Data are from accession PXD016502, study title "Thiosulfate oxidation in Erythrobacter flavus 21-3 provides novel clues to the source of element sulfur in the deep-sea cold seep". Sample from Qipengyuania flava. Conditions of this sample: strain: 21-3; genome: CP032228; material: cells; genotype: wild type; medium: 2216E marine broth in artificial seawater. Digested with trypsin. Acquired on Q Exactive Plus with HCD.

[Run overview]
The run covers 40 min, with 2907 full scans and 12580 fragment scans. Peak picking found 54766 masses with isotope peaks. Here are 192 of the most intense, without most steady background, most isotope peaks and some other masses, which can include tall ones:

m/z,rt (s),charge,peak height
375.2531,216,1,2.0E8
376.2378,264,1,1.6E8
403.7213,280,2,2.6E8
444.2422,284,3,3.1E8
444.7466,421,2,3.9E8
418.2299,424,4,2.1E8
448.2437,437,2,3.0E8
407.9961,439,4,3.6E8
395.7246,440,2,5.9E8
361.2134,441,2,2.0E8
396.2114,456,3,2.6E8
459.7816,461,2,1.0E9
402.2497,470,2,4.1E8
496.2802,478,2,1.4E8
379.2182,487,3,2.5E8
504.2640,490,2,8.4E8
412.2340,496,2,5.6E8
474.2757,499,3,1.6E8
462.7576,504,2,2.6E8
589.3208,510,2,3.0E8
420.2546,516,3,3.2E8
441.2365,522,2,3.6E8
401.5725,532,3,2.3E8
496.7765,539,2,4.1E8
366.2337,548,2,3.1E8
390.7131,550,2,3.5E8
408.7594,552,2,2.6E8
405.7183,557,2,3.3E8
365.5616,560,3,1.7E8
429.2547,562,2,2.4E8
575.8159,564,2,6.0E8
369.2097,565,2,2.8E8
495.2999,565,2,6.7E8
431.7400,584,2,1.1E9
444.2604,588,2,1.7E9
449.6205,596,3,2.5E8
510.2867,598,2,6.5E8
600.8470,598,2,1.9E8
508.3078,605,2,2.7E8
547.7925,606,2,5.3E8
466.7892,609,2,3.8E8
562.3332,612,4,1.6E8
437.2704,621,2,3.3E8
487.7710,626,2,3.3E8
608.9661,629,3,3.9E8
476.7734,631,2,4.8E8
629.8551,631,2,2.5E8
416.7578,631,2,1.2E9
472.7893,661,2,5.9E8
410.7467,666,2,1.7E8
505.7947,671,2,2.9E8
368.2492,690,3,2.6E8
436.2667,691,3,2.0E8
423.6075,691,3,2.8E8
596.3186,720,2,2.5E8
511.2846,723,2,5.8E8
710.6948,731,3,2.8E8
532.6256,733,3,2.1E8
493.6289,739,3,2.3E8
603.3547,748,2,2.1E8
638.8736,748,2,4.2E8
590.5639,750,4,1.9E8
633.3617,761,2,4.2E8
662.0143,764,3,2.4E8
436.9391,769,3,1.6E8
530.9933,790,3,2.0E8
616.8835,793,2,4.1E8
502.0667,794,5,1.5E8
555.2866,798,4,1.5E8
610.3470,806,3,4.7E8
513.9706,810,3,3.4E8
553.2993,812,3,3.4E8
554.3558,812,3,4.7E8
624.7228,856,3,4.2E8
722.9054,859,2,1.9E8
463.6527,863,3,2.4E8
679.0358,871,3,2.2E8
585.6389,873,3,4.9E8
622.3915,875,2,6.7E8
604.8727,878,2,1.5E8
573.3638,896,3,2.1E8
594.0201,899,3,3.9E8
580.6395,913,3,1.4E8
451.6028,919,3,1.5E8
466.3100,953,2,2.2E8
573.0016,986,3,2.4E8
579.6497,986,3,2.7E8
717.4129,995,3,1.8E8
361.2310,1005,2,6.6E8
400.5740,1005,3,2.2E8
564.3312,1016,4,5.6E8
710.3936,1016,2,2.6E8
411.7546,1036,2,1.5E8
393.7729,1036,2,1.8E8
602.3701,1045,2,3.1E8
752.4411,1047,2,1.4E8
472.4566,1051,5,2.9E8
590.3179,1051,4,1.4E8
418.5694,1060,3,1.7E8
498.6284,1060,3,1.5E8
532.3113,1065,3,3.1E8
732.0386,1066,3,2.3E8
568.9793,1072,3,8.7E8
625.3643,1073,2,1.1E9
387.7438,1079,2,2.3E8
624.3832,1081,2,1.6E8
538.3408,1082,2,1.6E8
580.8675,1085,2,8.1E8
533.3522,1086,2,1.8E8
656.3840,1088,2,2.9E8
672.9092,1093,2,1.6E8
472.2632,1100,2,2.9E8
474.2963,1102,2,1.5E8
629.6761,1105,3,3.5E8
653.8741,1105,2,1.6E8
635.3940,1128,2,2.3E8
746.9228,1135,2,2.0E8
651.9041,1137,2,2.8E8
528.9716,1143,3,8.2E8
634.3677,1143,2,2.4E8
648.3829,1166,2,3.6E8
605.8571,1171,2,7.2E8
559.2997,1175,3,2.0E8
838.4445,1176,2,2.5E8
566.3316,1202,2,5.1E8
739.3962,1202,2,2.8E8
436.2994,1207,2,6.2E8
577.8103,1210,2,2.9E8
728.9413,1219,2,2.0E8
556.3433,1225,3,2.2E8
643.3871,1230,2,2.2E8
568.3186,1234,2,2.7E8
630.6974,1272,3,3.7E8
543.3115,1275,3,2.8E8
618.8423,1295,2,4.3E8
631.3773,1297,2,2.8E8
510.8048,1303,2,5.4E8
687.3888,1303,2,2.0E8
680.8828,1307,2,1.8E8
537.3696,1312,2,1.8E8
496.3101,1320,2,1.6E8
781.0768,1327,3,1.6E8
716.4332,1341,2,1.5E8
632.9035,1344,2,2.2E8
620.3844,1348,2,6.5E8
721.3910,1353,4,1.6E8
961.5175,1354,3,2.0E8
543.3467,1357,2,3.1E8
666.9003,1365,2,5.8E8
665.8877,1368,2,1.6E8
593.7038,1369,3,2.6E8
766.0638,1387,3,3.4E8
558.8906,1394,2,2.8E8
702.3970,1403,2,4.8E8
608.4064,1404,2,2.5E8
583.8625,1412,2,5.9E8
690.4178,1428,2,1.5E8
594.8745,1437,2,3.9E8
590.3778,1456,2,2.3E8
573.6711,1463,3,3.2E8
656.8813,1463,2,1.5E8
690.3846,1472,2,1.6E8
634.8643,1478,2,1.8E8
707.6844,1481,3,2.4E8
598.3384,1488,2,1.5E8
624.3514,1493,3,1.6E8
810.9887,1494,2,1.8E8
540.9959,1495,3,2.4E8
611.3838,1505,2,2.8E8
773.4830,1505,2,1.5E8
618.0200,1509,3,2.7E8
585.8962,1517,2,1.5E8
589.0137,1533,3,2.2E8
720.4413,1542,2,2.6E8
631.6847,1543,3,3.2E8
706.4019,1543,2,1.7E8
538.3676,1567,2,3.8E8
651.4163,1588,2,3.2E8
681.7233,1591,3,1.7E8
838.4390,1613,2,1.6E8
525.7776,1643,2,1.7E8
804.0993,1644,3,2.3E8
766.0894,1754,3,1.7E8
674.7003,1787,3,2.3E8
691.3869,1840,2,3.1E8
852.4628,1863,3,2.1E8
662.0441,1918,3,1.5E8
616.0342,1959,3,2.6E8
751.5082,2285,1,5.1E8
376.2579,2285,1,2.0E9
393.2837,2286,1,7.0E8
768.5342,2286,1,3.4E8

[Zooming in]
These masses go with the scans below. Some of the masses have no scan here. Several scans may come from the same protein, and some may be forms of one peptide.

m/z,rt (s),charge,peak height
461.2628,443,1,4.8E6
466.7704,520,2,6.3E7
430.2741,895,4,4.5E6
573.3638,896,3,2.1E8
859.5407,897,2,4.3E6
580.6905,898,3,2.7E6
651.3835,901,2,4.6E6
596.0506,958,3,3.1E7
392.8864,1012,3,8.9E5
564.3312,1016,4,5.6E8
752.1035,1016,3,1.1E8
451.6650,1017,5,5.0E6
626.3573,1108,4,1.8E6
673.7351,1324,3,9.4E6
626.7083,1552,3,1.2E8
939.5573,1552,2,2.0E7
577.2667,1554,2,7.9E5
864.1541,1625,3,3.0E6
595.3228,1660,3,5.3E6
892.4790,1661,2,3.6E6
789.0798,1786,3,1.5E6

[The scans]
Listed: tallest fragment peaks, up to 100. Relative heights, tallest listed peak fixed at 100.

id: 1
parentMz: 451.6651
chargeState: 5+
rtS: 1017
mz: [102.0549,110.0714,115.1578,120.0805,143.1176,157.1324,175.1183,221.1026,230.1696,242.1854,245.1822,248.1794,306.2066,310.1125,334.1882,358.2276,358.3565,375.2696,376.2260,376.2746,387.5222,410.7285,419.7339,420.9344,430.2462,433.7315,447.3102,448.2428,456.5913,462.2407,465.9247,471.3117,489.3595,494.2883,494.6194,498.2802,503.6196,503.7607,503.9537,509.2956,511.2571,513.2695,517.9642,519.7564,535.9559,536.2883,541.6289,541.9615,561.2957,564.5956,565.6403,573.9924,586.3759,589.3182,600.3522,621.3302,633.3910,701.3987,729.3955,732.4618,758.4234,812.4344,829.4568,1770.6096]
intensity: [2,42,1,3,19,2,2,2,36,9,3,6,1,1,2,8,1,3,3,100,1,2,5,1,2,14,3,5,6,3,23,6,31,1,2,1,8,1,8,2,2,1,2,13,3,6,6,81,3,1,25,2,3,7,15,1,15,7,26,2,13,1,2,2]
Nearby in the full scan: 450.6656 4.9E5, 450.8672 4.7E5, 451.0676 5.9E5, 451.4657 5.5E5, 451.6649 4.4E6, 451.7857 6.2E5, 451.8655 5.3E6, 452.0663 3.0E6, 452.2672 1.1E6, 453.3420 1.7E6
Suggested sequence: [TMT6plex]-QLEEHGDK[TMT6plex]IDAALK[TMT6plex], probability 99%
Source protein: Chaperone protein DnaK (dnaK, A0A222EV40, Qipengyuania flava)
Fragment matches: 376.2746 is y1; 541.9615 is b10 3+; 110.0714 is H immonium; 230.1696 is whole tag; 489.3595 is y2; 729.3955 is b4; 565.6403 is b11 3+; 465.9247 is b8 3+; 600.3522 is b3; 433.7315 is b5 2+; 519.7564 is b7 2+; 358.2276 is b1; 503.9537 is b9 3+ iso1; 503.6196 is b9 3+; 589.3182 is b12 3+; 701.3987 is a4; 471.3117 is b2; 245.1822 is y2 2+; 586.3759 is DK[TMT6plex]I internal; 462.2407 is b6 2+; 102.0549 is E immonium; 310.1125 is HGD internal; 812.4344 is b10 2+

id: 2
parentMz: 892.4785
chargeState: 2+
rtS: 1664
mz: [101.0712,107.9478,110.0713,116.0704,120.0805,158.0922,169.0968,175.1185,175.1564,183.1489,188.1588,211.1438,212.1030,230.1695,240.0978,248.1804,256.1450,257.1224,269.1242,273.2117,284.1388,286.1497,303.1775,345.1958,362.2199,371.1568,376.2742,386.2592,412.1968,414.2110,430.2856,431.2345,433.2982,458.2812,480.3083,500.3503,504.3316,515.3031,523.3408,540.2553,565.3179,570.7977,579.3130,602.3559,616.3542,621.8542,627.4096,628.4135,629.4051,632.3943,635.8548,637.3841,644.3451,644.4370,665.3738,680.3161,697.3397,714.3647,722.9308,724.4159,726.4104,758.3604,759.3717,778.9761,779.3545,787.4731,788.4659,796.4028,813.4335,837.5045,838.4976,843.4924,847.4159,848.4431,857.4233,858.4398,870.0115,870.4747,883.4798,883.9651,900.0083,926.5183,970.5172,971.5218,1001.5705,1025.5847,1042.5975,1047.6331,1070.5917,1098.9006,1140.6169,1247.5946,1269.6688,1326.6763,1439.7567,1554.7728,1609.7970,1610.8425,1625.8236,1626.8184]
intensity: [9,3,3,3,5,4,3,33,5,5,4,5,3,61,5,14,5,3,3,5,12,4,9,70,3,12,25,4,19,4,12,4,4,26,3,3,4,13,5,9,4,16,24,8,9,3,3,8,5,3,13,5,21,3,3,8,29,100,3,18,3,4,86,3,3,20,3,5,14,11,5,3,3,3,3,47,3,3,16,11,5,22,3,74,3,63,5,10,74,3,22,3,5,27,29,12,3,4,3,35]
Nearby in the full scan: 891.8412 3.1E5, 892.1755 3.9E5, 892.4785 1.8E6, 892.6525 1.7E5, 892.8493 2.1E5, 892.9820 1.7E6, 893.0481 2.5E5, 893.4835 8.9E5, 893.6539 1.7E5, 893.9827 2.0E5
Suggested sequence: [TMT6plex]-DLGEDVLVPWQQR, probability 99%
Source protein: N-acyl-L-amino acid amidohydrolase (EKJ_09870, A0A3T1CGR5, Qipengyuania flava)
Fragment matches: 714.3647 is y5; 759.3717 is b5; 1070.5917 is b8; 971.5218 is b7; 345.1958 is b1; 1025.5847 is y8; 230.1695 is whole tag; 858.4398 is b6; 175.1185 is y1; 697.3397 is y5-NH3; 1439.7567 is y12; 1326.6763 is y11; 458.2812 is b2; 1140.6169 is y9; 926.5183 is y7; 644.3451 is b4; 412.1968 is PWQ internal; 883.4798 is precursor-H2O 2+; 813.4335 is y6; 515.3031 is b3; 430.2856 is a2; 284.1388 is PW internal; 883.9651 is precursor-NH3 2+; 540.2553 is PWQQ internal; 101.0712 is Q immonium; 303.1775 is y2; 256.1450 is PW-CO internal; 796.4028 is y6-NH3; 1042.5975 is a8; 1269.6688 is y10; 158.0922 is y1-NH3; 414.2110 is y3-NH3; 286.1497 is y2-NH3; 431.2345 is y3; 257.1224 is QQ internal

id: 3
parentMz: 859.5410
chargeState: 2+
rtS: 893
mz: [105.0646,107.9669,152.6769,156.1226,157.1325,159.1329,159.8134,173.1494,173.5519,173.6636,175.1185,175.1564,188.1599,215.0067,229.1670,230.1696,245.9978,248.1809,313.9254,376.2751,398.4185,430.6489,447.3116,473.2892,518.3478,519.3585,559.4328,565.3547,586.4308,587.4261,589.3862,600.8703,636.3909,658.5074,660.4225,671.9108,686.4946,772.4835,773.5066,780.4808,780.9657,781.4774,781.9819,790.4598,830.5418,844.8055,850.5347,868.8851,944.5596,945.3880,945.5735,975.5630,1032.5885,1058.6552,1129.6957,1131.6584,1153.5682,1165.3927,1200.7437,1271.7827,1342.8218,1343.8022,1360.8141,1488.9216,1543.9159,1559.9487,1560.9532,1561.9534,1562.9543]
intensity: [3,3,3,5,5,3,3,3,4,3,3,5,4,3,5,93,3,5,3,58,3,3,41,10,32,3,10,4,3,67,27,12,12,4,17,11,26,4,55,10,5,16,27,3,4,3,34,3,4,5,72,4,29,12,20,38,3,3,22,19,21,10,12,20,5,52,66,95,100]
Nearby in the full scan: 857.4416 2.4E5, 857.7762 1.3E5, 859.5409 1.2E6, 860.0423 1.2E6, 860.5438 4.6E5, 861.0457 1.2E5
Suggested sequence: [TMT6plex]-K[TMT6plex]VGSDIAAAAK[TMT6plex], probability 99%
Source protein: Large ribosomal subunit protein uL18 (rplR, A0A222EUZ8, Qipengyuania flava)
Fragment matches: 230.1696 is whole tag; 945.5735 is b5; 587.4261 is b1; 376.2751 is y1; 773.5066 is y6; 447.3116 is y2; 1131.6584 is y10; 850.5347 is precursor-H2O 2+; 518.3478 is y3; 1032.5885 is y9; 589.3862 is y4; 686.4946 is b2; 1200.7437 is b8; 1342.8218 is b10; 1129.6957 is b7; 1271.7827 is b9; 660.4225 is y5; 1058.6552 is b6; 636.3909 is b9 2+; 600.8703 is b8 2+; 671.9108 is b10 2+; 559.4328 is a1; 473.2892 is b5 2+; 830.5418 is b4; 565.3547 is b7 2+; 975.5630 is y8; 658.5074 is a2

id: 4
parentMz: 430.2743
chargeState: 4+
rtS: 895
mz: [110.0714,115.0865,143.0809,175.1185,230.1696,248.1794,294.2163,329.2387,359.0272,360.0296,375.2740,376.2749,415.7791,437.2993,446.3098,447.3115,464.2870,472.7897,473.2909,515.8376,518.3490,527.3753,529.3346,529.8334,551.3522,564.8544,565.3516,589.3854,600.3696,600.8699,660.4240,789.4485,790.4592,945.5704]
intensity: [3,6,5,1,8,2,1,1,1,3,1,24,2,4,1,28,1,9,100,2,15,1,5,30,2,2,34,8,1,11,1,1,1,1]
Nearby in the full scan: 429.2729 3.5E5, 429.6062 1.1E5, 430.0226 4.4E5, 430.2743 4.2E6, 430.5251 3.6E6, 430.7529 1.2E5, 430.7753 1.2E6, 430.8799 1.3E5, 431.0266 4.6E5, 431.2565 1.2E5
The same neutral mass as scan 3, in a different charge state and at about the same time. Recurring here: scan 3's b5 2+, b7 2+, b8 2+, y1, y2, y3, y4 and y5.
Suggested sequence: [TMT6plex]-K[TMT6plex]VGSDIAAAAK[TMT6plex], probability 99%
Source protein: Large ribosomal subunit protein uL18 (rplR, A0A222EUZ8, Qipengyuania flava)
Fragment matches: 473.2909 is b5 2+; 565.3516 is b7 2+; 529.8334 is b6 2+; 447.3115 is y2; 376.2749 is y1; 518.3490 is y3; 600.8699 is b8 2+; 230.1696 is whole tag; 589.3854 is y4; 115.0865 is AA-CO internal; 143.0809 is AA internal; 415.7791 is b4 2+; 294.2163 is b1 2+; 464.2870 is b5-H2O 2+; 945.5704 is b5; 660.4240 is y5

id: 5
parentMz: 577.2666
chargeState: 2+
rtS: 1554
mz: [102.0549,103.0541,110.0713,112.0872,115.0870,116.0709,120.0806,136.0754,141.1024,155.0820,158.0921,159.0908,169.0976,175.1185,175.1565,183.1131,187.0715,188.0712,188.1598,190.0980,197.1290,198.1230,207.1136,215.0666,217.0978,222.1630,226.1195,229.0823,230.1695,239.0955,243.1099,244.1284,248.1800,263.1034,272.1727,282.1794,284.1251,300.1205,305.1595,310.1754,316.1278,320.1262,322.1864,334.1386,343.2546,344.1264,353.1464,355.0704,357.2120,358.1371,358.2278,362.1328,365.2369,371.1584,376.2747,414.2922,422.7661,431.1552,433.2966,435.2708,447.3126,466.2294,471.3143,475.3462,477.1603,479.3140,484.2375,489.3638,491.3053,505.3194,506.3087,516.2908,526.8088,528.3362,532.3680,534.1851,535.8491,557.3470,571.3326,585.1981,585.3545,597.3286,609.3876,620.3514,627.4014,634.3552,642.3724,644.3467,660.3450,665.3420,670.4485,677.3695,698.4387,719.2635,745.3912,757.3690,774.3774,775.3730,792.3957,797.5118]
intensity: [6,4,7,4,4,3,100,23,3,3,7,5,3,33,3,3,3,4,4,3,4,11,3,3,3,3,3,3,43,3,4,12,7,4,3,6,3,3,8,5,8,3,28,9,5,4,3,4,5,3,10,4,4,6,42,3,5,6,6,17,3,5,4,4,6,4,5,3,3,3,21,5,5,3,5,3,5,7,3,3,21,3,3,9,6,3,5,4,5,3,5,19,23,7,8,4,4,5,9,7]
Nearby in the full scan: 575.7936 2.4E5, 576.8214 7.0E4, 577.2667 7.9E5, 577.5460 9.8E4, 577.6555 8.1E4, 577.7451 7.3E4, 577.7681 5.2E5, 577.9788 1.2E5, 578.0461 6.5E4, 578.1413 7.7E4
Suggested sequence: unknown

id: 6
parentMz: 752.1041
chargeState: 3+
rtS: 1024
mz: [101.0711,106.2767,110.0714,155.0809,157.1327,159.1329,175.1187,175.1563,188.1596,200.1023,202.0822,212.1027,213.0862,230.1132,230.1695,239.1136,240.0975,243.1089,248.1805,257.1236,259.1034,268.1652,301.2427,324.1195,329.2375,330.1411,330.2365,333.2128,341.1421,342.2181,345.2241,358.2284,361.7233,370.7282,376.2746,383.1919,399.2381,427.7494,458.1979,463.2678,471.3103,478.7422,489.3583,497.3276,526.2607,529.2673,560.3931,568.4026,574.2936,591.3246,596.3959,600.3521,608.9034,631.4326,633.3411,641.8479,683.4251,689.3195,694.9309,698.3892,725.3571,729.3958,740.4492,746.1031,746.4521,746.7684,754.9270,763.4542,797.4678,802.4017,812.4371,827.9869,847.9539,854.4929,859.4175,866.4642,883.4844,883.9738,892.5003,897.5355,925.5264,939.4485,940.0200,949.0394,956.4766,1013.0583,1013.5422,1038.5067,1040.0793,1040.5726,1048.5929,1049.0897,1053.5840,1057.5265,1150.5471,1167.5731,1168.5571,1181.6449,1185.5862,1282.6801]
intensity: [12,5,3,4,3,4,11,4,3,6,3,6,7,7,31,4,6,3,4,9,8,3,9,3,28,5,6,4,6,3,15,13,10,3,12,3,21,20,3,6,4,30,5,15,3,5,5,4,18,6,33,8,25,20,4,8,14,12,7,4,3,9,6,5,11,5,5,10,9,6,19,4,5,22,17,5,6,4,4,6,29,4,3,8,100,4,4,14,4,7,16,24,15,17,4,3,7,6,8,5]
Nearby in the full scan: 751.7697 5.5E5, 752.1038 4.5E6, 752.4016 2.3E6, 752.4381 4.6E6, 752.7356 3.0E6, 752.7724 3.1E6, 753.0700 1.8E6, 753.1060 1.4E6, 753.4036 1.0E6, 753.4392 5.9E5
Same neutral mass as scan 1, at another charge and at about the same time. Recurring here: that scan's b1, b2, b3, b4, b10 2+, y1 and y2.
Suggested sequence: [TMT6plex]-QLEEHGDK[TMT6plex]IDAALK[TMT6plex], probability 99%
Source protein: Chaperone protein DnaK (dnaK, A0A222EV40, Qipengyuania flava)
Fragment matches: 230.1695 is whole tag; 608.9034 is y7 2+; 631.4326 is y4; 812.4371 is b10 2+; 1038.5067 is b7; 358.2284 is b1; 376.2746 is y1; 101.0711 is Q immonium; 746.4521 is y5; 763.4542 is y10 2+; 729.3958 is b4; 600.3521 is b3; 949.0394 is y13 2+; 694.9309 is y9 2+; 330.2365 is a1; 883.4844 is b12 2+; 847.9539 is b11 2+; 489.3583 is y2; 754.9270 is b9 2+; 560.3931 is y3; 746.1031 is precursor-H2O 3+; 866.4642 is b5; 892.5003 is y12 2+; 698.3892 is b8 2+; 471.3103 is b2; 827.9869 is y11 2+; 883.9738 is y12-NH3 2+; 110.0714 is H immonium; 940.0200 is b13 2+

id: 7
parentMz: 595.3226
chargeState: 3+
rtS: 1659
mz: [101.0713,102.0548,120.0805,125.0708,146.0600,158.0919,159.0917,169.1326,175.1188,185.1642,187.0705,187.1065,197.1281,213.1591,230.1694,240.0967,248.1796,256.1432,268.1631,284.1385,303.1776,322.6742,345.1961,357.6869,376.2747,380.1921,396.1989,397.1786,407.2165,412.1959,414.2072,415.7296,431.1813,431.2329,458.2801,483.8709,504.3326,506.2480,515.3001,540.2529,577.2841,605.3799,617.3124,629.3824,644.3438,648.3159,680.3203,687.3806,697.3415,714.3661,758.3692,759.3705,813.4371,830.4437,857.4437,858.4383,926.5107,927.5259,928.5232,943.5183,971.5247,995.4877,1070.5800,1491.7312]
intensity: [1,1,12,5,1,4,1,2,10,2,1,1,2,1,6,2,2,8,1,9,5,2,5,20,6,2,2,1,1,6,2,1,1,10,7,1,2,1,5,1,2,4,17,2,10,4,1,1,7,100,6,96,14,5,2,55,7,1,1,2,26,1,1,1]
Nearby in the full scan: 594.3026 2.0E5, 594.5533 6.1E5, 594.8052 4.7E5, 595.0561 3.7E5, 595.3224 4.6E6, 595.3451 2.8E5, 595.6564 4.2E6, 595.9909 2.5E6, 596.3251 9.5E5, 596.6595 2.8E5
The same neutral mass as scan 2, at another charge and at about the same time. Shared peaks include that scan's b7, b8, y1, y2, y3, y5, y6 and y7.
Suggested sequence: [TMT6plex]-DLGEDVLVPWQQR, probability 99%
Source protein: N-acyl-L-amino acid amidohydrolase (EKJ_09870, A0A3T1CGR5, Qipengyuania flava)
Fragment matches: 714.3661 is y5; 759.3705 is b5; 858.4383 is b6; 971.5247 is b7; 357.6869 is y5 2+; 617.3124 is y4; 813.4371 is y6; 644.3438 is b4; 175.1188 is y1; 431.2329 is y3; 284.1385 is PW internal; 256.1432 is PW-CO internal; 697.3415 is y5-NH3; 926.5107 is y7; 458.2801 is b2; 230.1694 is whole tag; 412.1959 is PWQ internal; 515.3001 is b3; 345.1961 is b1; 830.4437 is a6; 303.1776 is y2; 158.0919 is y1-NH3; 414.2072 is y3-NH3; 185.1642 is VL-CO internal; 197.1281 is VP internal; 169.1326 is VP-CO internal; 1070.5800 is b8; 540.2529 is PWQQ internal; 213.1591 is VL internal; 407.2165 is y6 2+; 101.0713 is Q immonium; 102.0548 is E immonium; 159.0917 is W immonium; 187.0705 is GE internal

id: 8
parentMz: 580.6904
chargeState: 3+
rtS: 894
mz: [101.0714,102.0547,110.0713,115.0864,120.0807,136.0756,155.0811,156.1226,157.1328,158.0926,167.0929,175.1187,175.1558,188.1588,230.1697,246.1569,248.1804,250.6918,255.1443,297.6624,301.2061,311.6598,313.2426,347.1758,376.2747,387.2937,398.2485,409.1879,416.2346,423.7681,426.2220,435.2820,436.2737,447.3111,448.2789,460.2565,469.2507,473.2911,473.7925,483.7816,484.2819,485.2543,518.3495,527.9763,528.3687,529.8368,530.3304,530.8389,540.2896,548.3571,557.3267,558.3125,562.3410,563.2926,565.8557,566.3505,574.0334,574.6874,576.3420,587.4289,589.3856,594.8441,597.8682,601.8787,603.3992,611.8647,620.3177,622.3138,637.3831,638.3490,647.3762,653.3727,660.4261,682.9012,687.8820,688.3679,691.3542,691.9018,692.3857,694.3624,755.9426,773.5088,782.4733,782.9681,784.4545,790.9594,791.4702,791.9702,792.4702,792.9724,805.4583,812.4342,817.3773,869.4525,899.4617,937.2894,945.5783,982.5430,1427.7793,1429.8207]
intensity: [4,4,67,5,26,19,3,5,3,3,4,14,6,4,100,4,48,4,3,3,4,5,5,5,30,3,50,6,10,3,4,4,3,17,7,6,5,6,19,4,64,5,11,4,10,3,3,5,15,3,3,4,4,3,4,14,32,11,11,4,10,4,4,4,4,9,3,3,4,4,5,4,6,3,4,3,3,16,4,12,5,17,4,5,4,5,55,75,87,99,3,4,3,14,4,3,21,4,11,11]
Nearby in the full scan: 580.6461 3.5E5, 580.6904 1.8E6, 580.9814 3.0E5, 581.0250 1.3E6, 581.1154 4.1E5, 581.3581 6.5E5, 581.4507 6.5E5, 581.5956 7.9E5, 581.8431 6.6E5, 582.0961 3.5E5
Against scan 4, the neutral mass is about 21.98 Da heavier. The peaks in common include that scan's y1, y2, y3, y4 and y5. Shifted by that mass, divided by the ion's charge: scan 4's b5 2+ to 484.2819, b7 2+ to 576.3420, b8 2+ to 611.8647.
Suggested sequence: [TMT6plex]-K[TMT6plex]VGSDIAAAAK[TMT6plex] and a sodium ion in place of a proton (+21.982 Da), position not fixed by the fragments, probability 90%
Source protein: Large ribosomal subunit protein uL18 (rplR, A0A222EUZ8, Qipengyuania flava)
Fragment matches: 230.1697 is whole tag; 484.2819 is b5 2+; 376.2747 is y1; 447.3111 is y2; 773.5088 is y6; 574.6874 is precursor-H2O 3+; 576.3420 is b7 2+; 518.3495 is y3; 589.3856 is y4; 611.8647 is b8 2+; 660.4261 is y5; 647.3762 is b9 2+; 587.4289 is b1; 682.9012 is b10 2+

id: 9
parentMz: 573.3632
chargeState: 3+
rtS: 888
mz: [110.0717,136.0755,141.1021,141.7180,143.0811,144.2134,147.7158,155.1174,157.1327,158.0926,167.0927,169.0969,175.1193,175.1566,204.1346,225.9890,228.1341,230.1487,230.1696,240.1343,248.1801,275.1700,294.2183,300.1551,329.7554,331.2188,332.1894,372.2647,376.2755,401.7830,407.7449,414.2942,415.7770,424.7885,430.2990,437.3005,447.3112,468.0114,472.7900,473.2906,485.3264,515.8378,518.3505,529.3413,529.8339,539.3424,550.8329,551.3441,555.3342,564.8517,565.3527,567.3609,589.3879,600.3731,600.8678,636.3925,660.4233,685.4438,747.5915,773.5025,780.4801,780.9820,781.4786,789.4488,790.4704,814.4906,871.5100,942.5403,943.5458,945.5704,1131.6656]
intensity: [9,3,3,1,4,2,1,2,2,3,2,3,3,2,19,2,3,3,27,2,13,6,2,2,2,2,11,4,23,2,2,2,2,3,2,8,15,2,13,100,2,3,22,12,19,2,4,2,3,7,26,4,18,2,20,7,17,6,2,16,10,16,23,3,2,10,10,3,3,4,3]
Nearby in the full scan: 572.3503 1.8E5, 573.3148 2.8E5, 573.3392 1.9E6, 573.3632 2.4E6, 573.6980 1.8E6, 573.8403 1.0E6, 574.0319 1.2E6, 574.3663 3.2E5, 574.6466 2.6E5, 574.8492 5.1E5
The same neutral mass as scan 4, in a different charge state and at about the same time. Recurring here: that scan's b6 2+, b7 2+, b8 2+, y1, y2, y3, y4 and y5.
Suggested sequence: [TMT6plex]-K[TMT6plex]VGSDIAAAAK[TMT6plex], probability 99%
Source protein: Large ribosomal subunit protein uL18 (rplR, A0A222EUZ8, Qipengyuania flava)
Fragment matches: 473.2906 is b5 2+; 230.1696 is whole tag; 565.3527 is b7 2+; 376.2755 is y1; 518.3505 is y3; 600.8678 is b8 2+; 529.8339 is b6 2+; 589.3879 is y4; 660.4233 is y5; 773.5025 is y6; 447.3112 is y2; 871.5100 is y7-NH3; 636.3925 is b9 2+; 567.3609 is precursor-H2O 3+; 143.0811 is AA internal; 945.5704 is b5; 372.2647 is b3 2+; 1131.6656 is y10; 294.2183 is b1 2+; 415.7770 is b4 2+; 300.1551 is DIA internal

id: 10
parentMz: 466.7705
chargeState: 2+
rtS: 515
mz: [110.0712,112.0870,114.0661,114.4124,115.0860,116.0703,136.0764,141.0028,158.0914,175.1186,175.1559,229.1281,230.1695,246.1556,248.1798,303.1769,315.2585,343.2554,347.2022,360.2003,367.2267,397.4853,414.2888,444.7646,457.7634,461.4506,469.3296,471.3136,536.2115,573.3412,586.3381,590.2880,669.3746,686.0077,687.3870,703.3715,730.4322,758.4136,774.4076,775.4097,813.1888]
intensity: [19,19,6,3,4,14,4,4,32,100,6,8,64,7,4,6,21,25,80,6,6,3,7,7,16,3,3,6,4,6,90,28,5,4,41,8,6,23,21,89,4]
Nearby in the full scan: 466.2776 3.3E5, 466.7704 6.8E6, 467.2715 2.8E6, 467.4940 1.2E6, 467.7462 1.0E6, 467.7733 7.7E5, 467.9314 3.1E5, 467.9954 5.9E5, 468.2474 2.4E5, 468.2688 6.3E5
Suggested sequence: [TMT6plex]-LAGDTAR, probability 99%
Source protein: IS3 family transposase (D0Y83_00835, A0A5P6NBF7, Qipengyuania flava)
Fragment matches: 175.1186 is y1; 586.3381 is b4; 347.2022 is y3; 230.1695 is whole tag; 687.3870 is b5; 158.0914 is y1-NH3; 590.2880 is y6; 343.2554 is b1; 758.4136 is b6; 315.2585 is a1; 112.0870 is R-NH3 immonium; 457.7634 is precursor-H2O 2+; 229.1281 is y2-NH3; 414.2888 is b2; 246.1556 is y2; 730.4322 is a6; 471.3136 is b3; 669.3746 is b5-H2O

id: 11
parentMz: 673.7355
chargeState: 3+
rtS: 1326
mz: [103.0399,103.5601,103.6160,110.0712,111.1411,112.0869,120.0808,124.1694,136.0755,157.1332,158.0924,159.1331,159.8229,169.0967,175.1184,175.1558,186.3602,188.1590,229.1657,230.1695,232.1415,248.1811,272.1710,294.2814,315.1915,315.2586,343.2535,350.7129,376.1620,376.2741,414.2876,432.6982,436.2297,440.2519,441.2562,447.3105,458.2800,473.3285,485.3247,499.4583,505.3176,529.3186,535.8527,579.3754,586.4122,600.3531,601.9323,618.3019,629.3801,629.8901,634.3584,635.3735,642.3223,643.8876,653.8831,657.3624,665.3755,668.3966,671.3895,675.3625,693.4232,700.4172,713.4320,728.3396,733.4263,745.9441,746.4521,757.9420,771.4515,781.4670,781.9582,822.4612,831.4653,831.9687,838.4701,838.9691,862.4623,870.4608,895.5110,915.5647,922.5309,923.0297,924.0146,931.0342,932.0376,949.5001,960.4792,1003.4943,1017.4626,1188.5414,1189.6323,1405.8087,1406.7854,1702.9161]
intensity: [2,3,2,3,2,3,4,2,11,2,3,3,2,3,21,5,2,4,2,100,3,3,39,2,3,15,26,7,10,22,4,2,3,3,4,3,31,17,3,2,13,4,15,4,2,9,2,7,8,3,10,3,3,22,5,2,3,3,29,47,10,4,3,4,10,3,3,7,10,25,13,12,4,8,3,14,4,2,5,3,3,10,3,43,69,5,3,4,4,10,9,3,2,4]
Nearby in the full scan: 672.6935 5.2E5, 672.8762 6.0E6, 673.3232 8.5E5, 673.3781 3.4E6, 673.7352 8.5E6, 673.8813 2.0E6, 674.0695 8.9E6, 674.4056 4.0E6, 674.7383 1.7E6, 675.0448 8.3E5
Suggested sequence: [TMT6plex]-IDAALK[TMT6plex]SEVEEK[TMT6plex], probability 99%
Source protein: Chaperone protein DnaK (dnaK, A0A222EV40, Qipengyuania flava)
Fragment matches: 230.1695 is whole tag; 458.2800 is b2; 343.2535 is b1; 781.4670 is y10 2+; 376.2741 is y1; 643.8876 is b8 2+; 535.8527 is b6 2+; 315.2586 is a1; 838.9691 is y11 2+; 505.3176 is y2; 822.4612 is b11 2+; 733.4263 is y4; 693.4232 is b9 2+; 634.3584 is y3; 600.3531 is b4; 757.9420 is b10 2+; 653.8831 is y7 2+; 949.5001 is y6; 529.3186 is b3; 862.4623 is y5; 713.4320 is b5; 746.4521 is y9 2+ iso1; 745.9441 is y9 2+; 635.3735 is b8-NH3 2+

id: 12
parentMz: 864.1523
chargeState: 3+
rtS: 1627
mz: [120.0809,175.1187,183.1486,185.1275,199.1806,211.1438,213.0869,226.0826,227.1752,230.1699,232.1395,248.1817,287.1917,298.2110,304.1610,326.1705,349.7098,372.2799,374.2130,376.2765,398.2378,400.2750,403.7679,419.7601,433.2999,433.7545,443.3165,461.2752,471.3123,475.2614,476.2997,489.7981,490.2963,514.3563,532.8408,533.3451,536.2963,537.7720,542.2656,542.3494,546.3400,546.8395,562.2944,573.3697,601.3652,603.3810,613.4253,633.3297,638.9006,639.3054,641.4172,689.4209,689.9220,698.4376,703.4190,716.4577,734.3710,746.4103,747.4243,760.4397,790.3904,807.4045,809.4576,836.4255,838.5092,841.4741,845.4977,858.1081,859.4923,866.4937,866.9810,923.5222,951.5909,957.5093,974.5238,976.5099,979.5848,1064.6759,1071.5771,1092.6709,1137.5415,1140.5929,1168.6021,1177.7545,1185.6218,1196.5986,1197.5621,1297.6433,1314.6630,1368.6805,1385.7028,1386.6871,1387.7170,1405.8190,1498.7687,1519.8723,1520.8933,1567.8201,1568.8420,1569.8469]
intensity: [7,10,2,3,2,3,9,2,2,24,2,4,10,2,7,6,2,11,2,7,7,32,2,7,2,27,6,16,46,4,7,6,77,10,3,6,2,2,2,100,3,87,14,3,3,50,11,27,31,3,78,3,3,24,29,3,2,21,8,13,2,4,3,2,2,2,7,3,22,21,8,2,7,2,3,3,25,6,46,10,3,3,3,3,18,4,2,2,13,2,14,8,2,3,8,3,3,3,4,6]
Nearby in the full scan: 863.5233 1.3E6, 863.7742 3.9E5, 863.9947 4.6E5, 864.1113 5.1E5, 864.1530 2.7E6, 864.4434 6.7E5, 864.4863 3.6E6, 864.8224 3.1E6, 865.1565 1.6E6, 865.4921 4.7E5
Suggested sequence: [TMT6plex]-RGSAPPALILAENPDILASTAAGR, probability 99%
Source protein: Coenzyme A biosynthesis bifunctional protein CoaBC (coaBC, A0A3T1CFP7, Qipengyuania flava)
Fragment matches: 546.8395 is b9 2+; 490.2963 is b8 2+; 603.3810 is b10 2+; 1071.5771 is y11; 638.9006 is b11 2+; 703.4190 is b12 2+; 433.7545 is b7 2+; 633.3297 is y7; 979.5848 is b8; 230.1699 is whole tag; 859.4923 is y9; 746.4103 is y8; 866.4937 is b7; 1185.6218 is y12; 1385.7028 is y14; 562.2944 is y6; 1314.6630 is y13; 760.4397 is b13 2+; 1092.6709 is b9; 175.1187 is y1; 213.0869 is PD internal; 1498.7687 is y15; 951.5909 is a8; 398.2378 is b6 2+; 1064.6759 is a9; 326.1705 is PDI internal; 475.2614 is y5; 573.3697 is a4; 601.3652 is b4; 974.5238 is y10; 185.1275 is AL internal; 1168.6021 is y12-NH3; 1519.8723 is b13; 1405.8190 is b12; 374.2130 is y4; 199.1806 is LI-CO internal; 232.1395 is y2; 1297.6433 is y13-NH3; 349.7098 is b5 2+; 1368.6805 is y14-NH3; 227.1752 is LI internal; 298.2110 is ALI internal; 838.5092 is a7; 536.2963 is y11 2+

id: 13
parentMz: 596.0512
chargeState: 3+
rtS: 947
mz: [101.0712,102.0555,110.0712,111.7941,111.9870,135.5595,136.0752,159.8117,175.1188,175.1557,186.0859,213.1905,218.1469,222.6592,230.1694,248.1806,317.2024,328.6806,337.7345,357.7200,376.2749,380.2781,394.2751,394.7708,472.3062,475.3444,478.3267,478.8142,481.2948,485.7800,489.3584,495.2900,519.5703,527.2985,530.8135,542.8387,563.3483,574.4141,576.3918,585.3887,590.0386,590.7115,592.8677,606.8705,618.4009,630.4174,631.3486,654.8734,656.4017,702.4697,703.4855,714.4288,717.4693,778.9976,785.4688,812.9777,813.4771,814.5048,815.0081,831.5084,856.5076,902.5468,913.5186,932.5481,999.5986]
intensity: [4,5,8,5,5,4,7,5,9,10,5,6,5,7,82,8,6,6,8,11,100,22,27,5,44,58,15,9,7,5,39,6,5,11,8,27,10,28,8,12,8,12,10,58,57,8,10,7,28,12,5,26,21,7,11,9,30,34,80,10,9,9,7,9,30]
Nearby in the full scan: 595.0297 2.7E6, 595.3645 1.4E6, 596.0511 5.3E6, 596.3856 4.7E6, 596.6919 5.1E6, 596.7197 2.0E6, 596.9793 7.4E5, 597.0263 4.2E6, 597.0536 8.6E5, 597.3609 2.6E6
Suggested sequence: [TMT6plex]-SK[TMT6plex]LPAEQVVK[TMT6plex], probability 99%
Source protein: IS3 family transposase (D0Y83_00835, A0A5P6NBF7, Qipengyuania flava)
Fragment matches: 376.2749 is y1; 230.1694 is whole tag; 475.3444 is y2; 606.8705 is b7 2+; 999.5986 is y7; 574.4141 is y3; 656.4017 is b8 2+; 542.8387 is b6 2+; 394.2751 is b3 2+; 478.3267 is b5 2+; 702.4697 is y4; 831.5084 is y5; 902.5468 is y6; 590.0386 is precursor-H2O 3+; 337.7345 is b2 2+; 317.2024 is b1; 102.0555 is E immonium; 101.0712 is Q immonium

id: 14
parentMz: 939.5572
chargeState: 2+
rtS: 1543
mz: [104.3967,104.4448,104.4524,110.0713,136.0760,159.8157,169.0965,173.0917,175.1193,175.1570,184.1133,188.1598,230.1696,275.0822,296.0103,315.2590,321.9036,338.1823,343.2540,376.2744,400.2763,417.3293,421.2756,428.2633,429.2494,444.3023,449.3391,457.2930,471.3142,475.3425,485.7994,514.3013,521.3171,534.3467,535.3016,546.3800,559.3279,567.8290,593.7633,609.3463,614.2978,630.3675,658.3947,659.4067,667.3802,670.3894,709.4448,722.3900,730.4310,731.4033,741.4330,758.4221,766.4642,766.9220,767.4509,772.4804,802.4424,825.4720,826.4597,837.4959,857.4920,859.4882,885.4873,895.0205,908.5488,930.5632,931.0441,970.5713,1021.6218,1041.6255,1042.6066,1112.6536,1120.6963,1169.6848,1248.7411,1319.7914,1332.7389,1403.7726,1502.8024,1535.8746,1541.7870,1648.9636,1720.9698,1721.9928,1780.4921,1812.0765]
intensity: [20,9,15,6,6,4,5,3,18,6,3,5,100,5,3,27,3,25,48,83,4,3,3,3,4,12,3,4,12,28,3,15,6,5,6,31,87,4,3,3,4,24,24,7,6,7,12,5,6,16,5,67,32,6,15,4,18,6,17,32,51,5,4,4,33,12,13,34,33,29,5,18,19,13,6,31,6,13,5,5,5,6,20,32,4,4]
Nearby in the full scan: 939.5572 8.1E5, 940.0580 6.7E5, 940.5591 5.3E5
Suggested sequence: [TMT6plex]-LTDAQVLAAGYAVK[TMT6plex], probability 99%
Source protein: Transporter (EKJ_08910, A0A3T1CGD0, Qipengyuania flava)
Fragment matches: 230.1696 is whole tag; 559.3279 is b3; 376.2744 is y1; 758.4221 is b5; 857.4920 is b6; 343.2540 is b1; 970.5713 is b7; 908.5488 is y7; 1021.6218 is y8; 837.4959 is y6; 766.4642 is y5; 546.3800 is y3; 1319.7914 is y11; 1041.6255 is b8; 475.3425 is y2; 315.2590 is a1; 630.3675 is b4; 1120.6963 is y9; 1112.6536 is b9; 931.0441 is precursor-NH3 2+; 1403.7726 is b12; 1169.6848 is b10; 444.3023 is b2; 709.4448 is y4; 930.5632 is precursor-H2O 2+; 136.0760 is Y immonium; 1248.7411 is y10; 730.4310 is a5; 1332.7389 is b11; 1535.8746 is y13

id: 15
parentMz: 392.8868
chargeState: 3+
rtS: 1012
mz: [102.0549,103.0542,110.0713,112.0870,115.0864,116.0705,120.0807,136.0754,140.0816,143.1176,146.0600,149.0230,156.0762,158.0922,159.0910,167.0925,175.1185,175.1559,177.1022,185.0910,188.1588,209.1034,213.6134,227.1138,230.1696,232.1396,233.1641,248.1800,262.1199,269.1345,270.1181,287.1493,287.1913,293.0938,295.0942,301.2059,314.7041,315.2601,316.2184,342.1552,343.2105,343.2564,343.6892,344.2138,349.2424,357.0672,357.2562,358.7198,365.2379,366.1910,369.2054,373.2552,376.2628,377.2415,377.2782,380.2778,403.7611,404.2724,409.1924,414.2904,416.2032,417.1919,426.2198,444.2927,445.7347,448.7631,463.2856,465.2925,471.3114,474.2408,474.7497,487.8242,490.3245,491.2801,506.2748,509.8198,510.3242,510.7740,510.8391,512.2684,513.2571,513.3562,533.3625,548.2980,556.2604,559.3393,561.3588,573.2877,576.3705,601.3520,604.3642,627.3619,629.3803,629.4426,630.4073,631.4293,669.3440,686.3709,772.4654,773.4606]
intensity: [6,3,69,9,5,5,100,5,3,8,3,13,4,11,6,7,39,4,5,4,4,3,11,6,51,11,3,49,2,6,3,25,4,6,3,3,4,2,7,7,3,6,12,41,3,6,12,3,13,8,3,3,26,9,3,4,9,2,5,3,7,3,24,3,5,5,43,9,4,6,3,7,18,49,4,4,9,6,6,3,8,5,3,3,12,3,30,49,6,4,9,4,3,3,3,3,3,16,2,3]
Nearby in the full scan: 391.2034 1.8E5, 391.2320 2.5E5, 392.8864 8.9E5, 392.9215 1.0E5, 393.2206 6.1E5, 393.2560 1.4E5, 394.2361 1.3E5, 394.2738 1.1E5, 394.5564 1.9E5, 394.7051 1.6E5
Suggested sequence: [TMT6plex]-GGFLFH[Carbamidomethyl]GR, probability 90%
Source protein: Large ribosomal subunit protein uL18 (rplR, A0A222EUZ8, Qipengyuania flava)
Fragment matches: 120.0807 is F immonium; 110.0713 is H immonium; 230.1696 is whole tag; 573.2877 is y4; 491.2801 is b3; 463.2856 is a3; 344.2138 is b2; 175.1185 is y1; 287.1493 is y4 2+; 426.2198 is y3; 686.3709 is y5; 556.2604 is y4-NH3; 343.6892 is y5 2+; 158.0922 is y1-NH3; 232.1396 is y2; 213.6134 is y3 2+; 112.0870 is R-NH3 immonium; 604.3642 is b4; 316.2184 is a2; 342.1552 is FH[Carbamidomethyl] internal; 576.3705 is a4; 445.7347 is y7 2+; 409.1924 is y3-NH3; 287.1913 is b1; 669.3440 is y5-NH3

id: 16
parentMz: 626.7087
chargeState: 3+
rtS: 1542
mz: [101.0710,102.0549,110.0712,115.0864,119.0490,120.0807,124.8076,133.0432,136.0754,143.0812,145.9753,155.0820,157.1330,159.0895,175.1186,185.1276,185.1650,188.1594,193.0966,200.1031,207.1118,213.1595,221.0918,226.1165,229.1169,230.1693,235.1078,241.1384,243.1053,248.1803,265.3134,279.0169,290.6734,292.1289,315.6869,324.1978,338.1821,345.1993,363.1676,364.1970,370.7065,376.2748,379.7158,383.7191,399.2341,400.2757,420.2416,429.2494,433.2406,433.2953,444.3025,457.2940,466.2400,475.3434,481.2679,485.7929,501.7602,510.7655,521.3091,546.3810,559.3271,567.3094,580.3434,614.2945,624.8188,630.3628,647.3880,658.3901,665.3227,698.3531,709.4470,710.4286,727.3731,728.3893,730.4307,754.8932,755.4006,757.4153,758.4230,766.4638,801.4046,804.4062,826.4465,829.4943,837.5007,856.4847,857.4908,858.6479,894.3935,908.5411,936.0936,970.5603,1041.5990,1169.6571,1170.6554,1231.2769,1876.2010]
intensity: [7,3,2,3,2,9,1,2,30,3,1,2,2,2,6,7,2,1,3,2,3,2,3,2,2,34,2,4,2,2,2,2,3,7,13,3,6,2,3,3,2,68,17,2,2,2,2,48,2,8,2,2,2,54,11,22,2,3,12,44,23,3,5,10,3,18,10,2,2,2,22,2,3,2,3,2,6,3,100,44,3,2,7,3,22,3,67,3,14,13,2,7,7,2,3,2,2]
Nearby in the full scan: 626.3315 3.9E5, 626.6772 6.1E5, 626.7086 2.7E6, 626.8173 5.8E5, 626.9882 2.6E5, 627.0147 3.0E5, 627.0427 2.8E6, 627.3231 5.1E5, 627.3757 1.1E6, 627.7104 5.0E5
The same neutral mass as scan 14, in a different charge state and at about the same time. Shared peaks include that scan's b6, y1, y2, y3, y4, y5, y6 and y7.
Suggested sequence: [TMT6plex]-LTDAQVLAAGYAVK[TMT6plex], probability 99%
Source protein: Transporter (EKJ_08910, A0A3T1CGD0, Qipengyuania flava)
Fragment matches: 758.4230 is b5; 376.2748 is y1; 857.4908 is b6; 475.3434 is y2; 546.3810 is y3; 766.4638 is y5; 230.1693 is whole tag; 136.0754 is Y immonium; 559.3271 is b3; 837.5007 is y6; 709.4470 is y4; 630.3628 is b4; 908.5411 is y7; 101.0710 is Q immonium; 185.1276 is LA internal; 292.1289 is AGY internal; 1041.5990 is b8; 730.4307 is a5; 829.4943 is a6; 207.1118 is YA-CO internal; 143.0812 is AA internal; 221.0918 is GY internal; 363.1676 is AAGY internal; 115.0864 is AA-CO internal; 1170.6554 is b10 iso1; 193.0966 is GY-CO internal; 200.1031 is AQ internal; 213.1595 is VL internal; 444.3025 is b2; 1169.6571 is b10; 185.1650 is VL-CO internal; 157.1330 is LA-CO internal; 235.1078 is YA internal

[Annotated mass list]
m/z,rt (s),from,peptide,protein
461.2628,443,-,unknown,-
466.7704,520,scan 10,[TMT6plex]-LAGDTAR,IS3 family transposase (A0A5P6NBF7)
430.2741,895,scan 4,[TMT6plex]-K[TMT6plex]VGSDIAAAAK[TMT6plex],rplR
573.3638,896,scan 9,[TMT6plex]-K[TMT6plex]VGSDIAAAAK[TMT6plex],rplR
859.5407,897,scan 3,[TMT6plex]-K[TMT6plex]VGSDIAAAAK[TMT6plex],rplR
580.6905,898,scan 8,"[TMT6plex]-K[TMT6plex]VGSDIAAAAK[TMT6plex] plus a sodium ion in place of a proton (+21.982 Da), site not determined",rplR
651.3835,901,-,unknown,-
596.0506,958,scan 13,[TMT6plex]-SK[TMT6plex]LPAEQVVK[TMT6plex],IS3 family transposase (A0A5P6NBF7)
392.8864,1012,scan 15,[TMT6plex]-GGFLFH[Carbamidomethyl]GR,rplR
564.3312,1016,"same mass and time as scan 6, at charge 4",[TMT6plex]-QLEEHGDK[TMT6plex]IDAALK[TMT6plex],dnaK
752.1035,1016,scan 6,[TMT6plex]-QLEEHGDK[TMT6plex]IDAALK[TMT6plex],dnaK
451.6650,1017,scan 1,[TMT6plex]-QLEEHGDK[TMT6plex]IDAALK[TMT6plex],dnaK
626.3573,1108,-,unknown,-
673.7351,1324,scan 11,[TMT6plex]-IDAALK[TMT6plex]SEVEEK[TMT6plex],dnaK
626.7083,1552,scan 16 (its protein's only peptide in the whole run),[TMT6plex]-LTDAQVLAAGYAVK[TMT6plex],Transporter (A0A3T1CGD0) (rests on one peptide)
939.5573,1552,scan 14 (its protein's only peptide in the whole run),[TMT6plex]-LTDAQVLAAGYAVK[TMT6plex],Transporter (A0A3T1CGD0) (rests on one peptide)
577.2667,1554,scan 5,unknown,-
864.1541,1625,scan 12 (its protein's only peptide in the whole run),[TMT6plex]-RGSAPPALILAENPDILASTAAGR,coaBC (rests on one peptide)
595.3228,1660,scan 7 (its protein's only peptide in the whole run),[TMT6plex]-DLGEDVLVPWQQR,N-acyl-L-amino acid amidohydrolase (A0A3T1CGR5) (rests on one peptide)
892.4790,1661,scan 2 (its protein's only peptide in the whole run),[TMT6plex]-DLGEDVLVPWQQR,N-acyl-L-amino acid amidohydrolase (A0A3T1CGR5) (rests on one peptide)
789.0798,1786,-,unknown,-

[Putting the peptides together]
- Scans 1, 6 and 11: 2 peptides of Chaperone protein DnaK (dnaK, A0A222EV40, Qipengyuania flava). These scans cover residues 548-567 of its 642 residues.
- Scans 3, 4, 8, 9 and 15: 2 peptides of Large ribosomal subunit protein uL18 (rplR, A0A222EUZ8, Qipengyuania flava). These scans cover residues 70-80 and 92-99 of its 114 residues.
- Scans 10 and 13: 2 peptides of IS3 family transposase (D0Y83_00835, A0A5P6NBF7, Qipengyuania flava). These scans cover residues 8-17 and 75-81 of its 450 residues.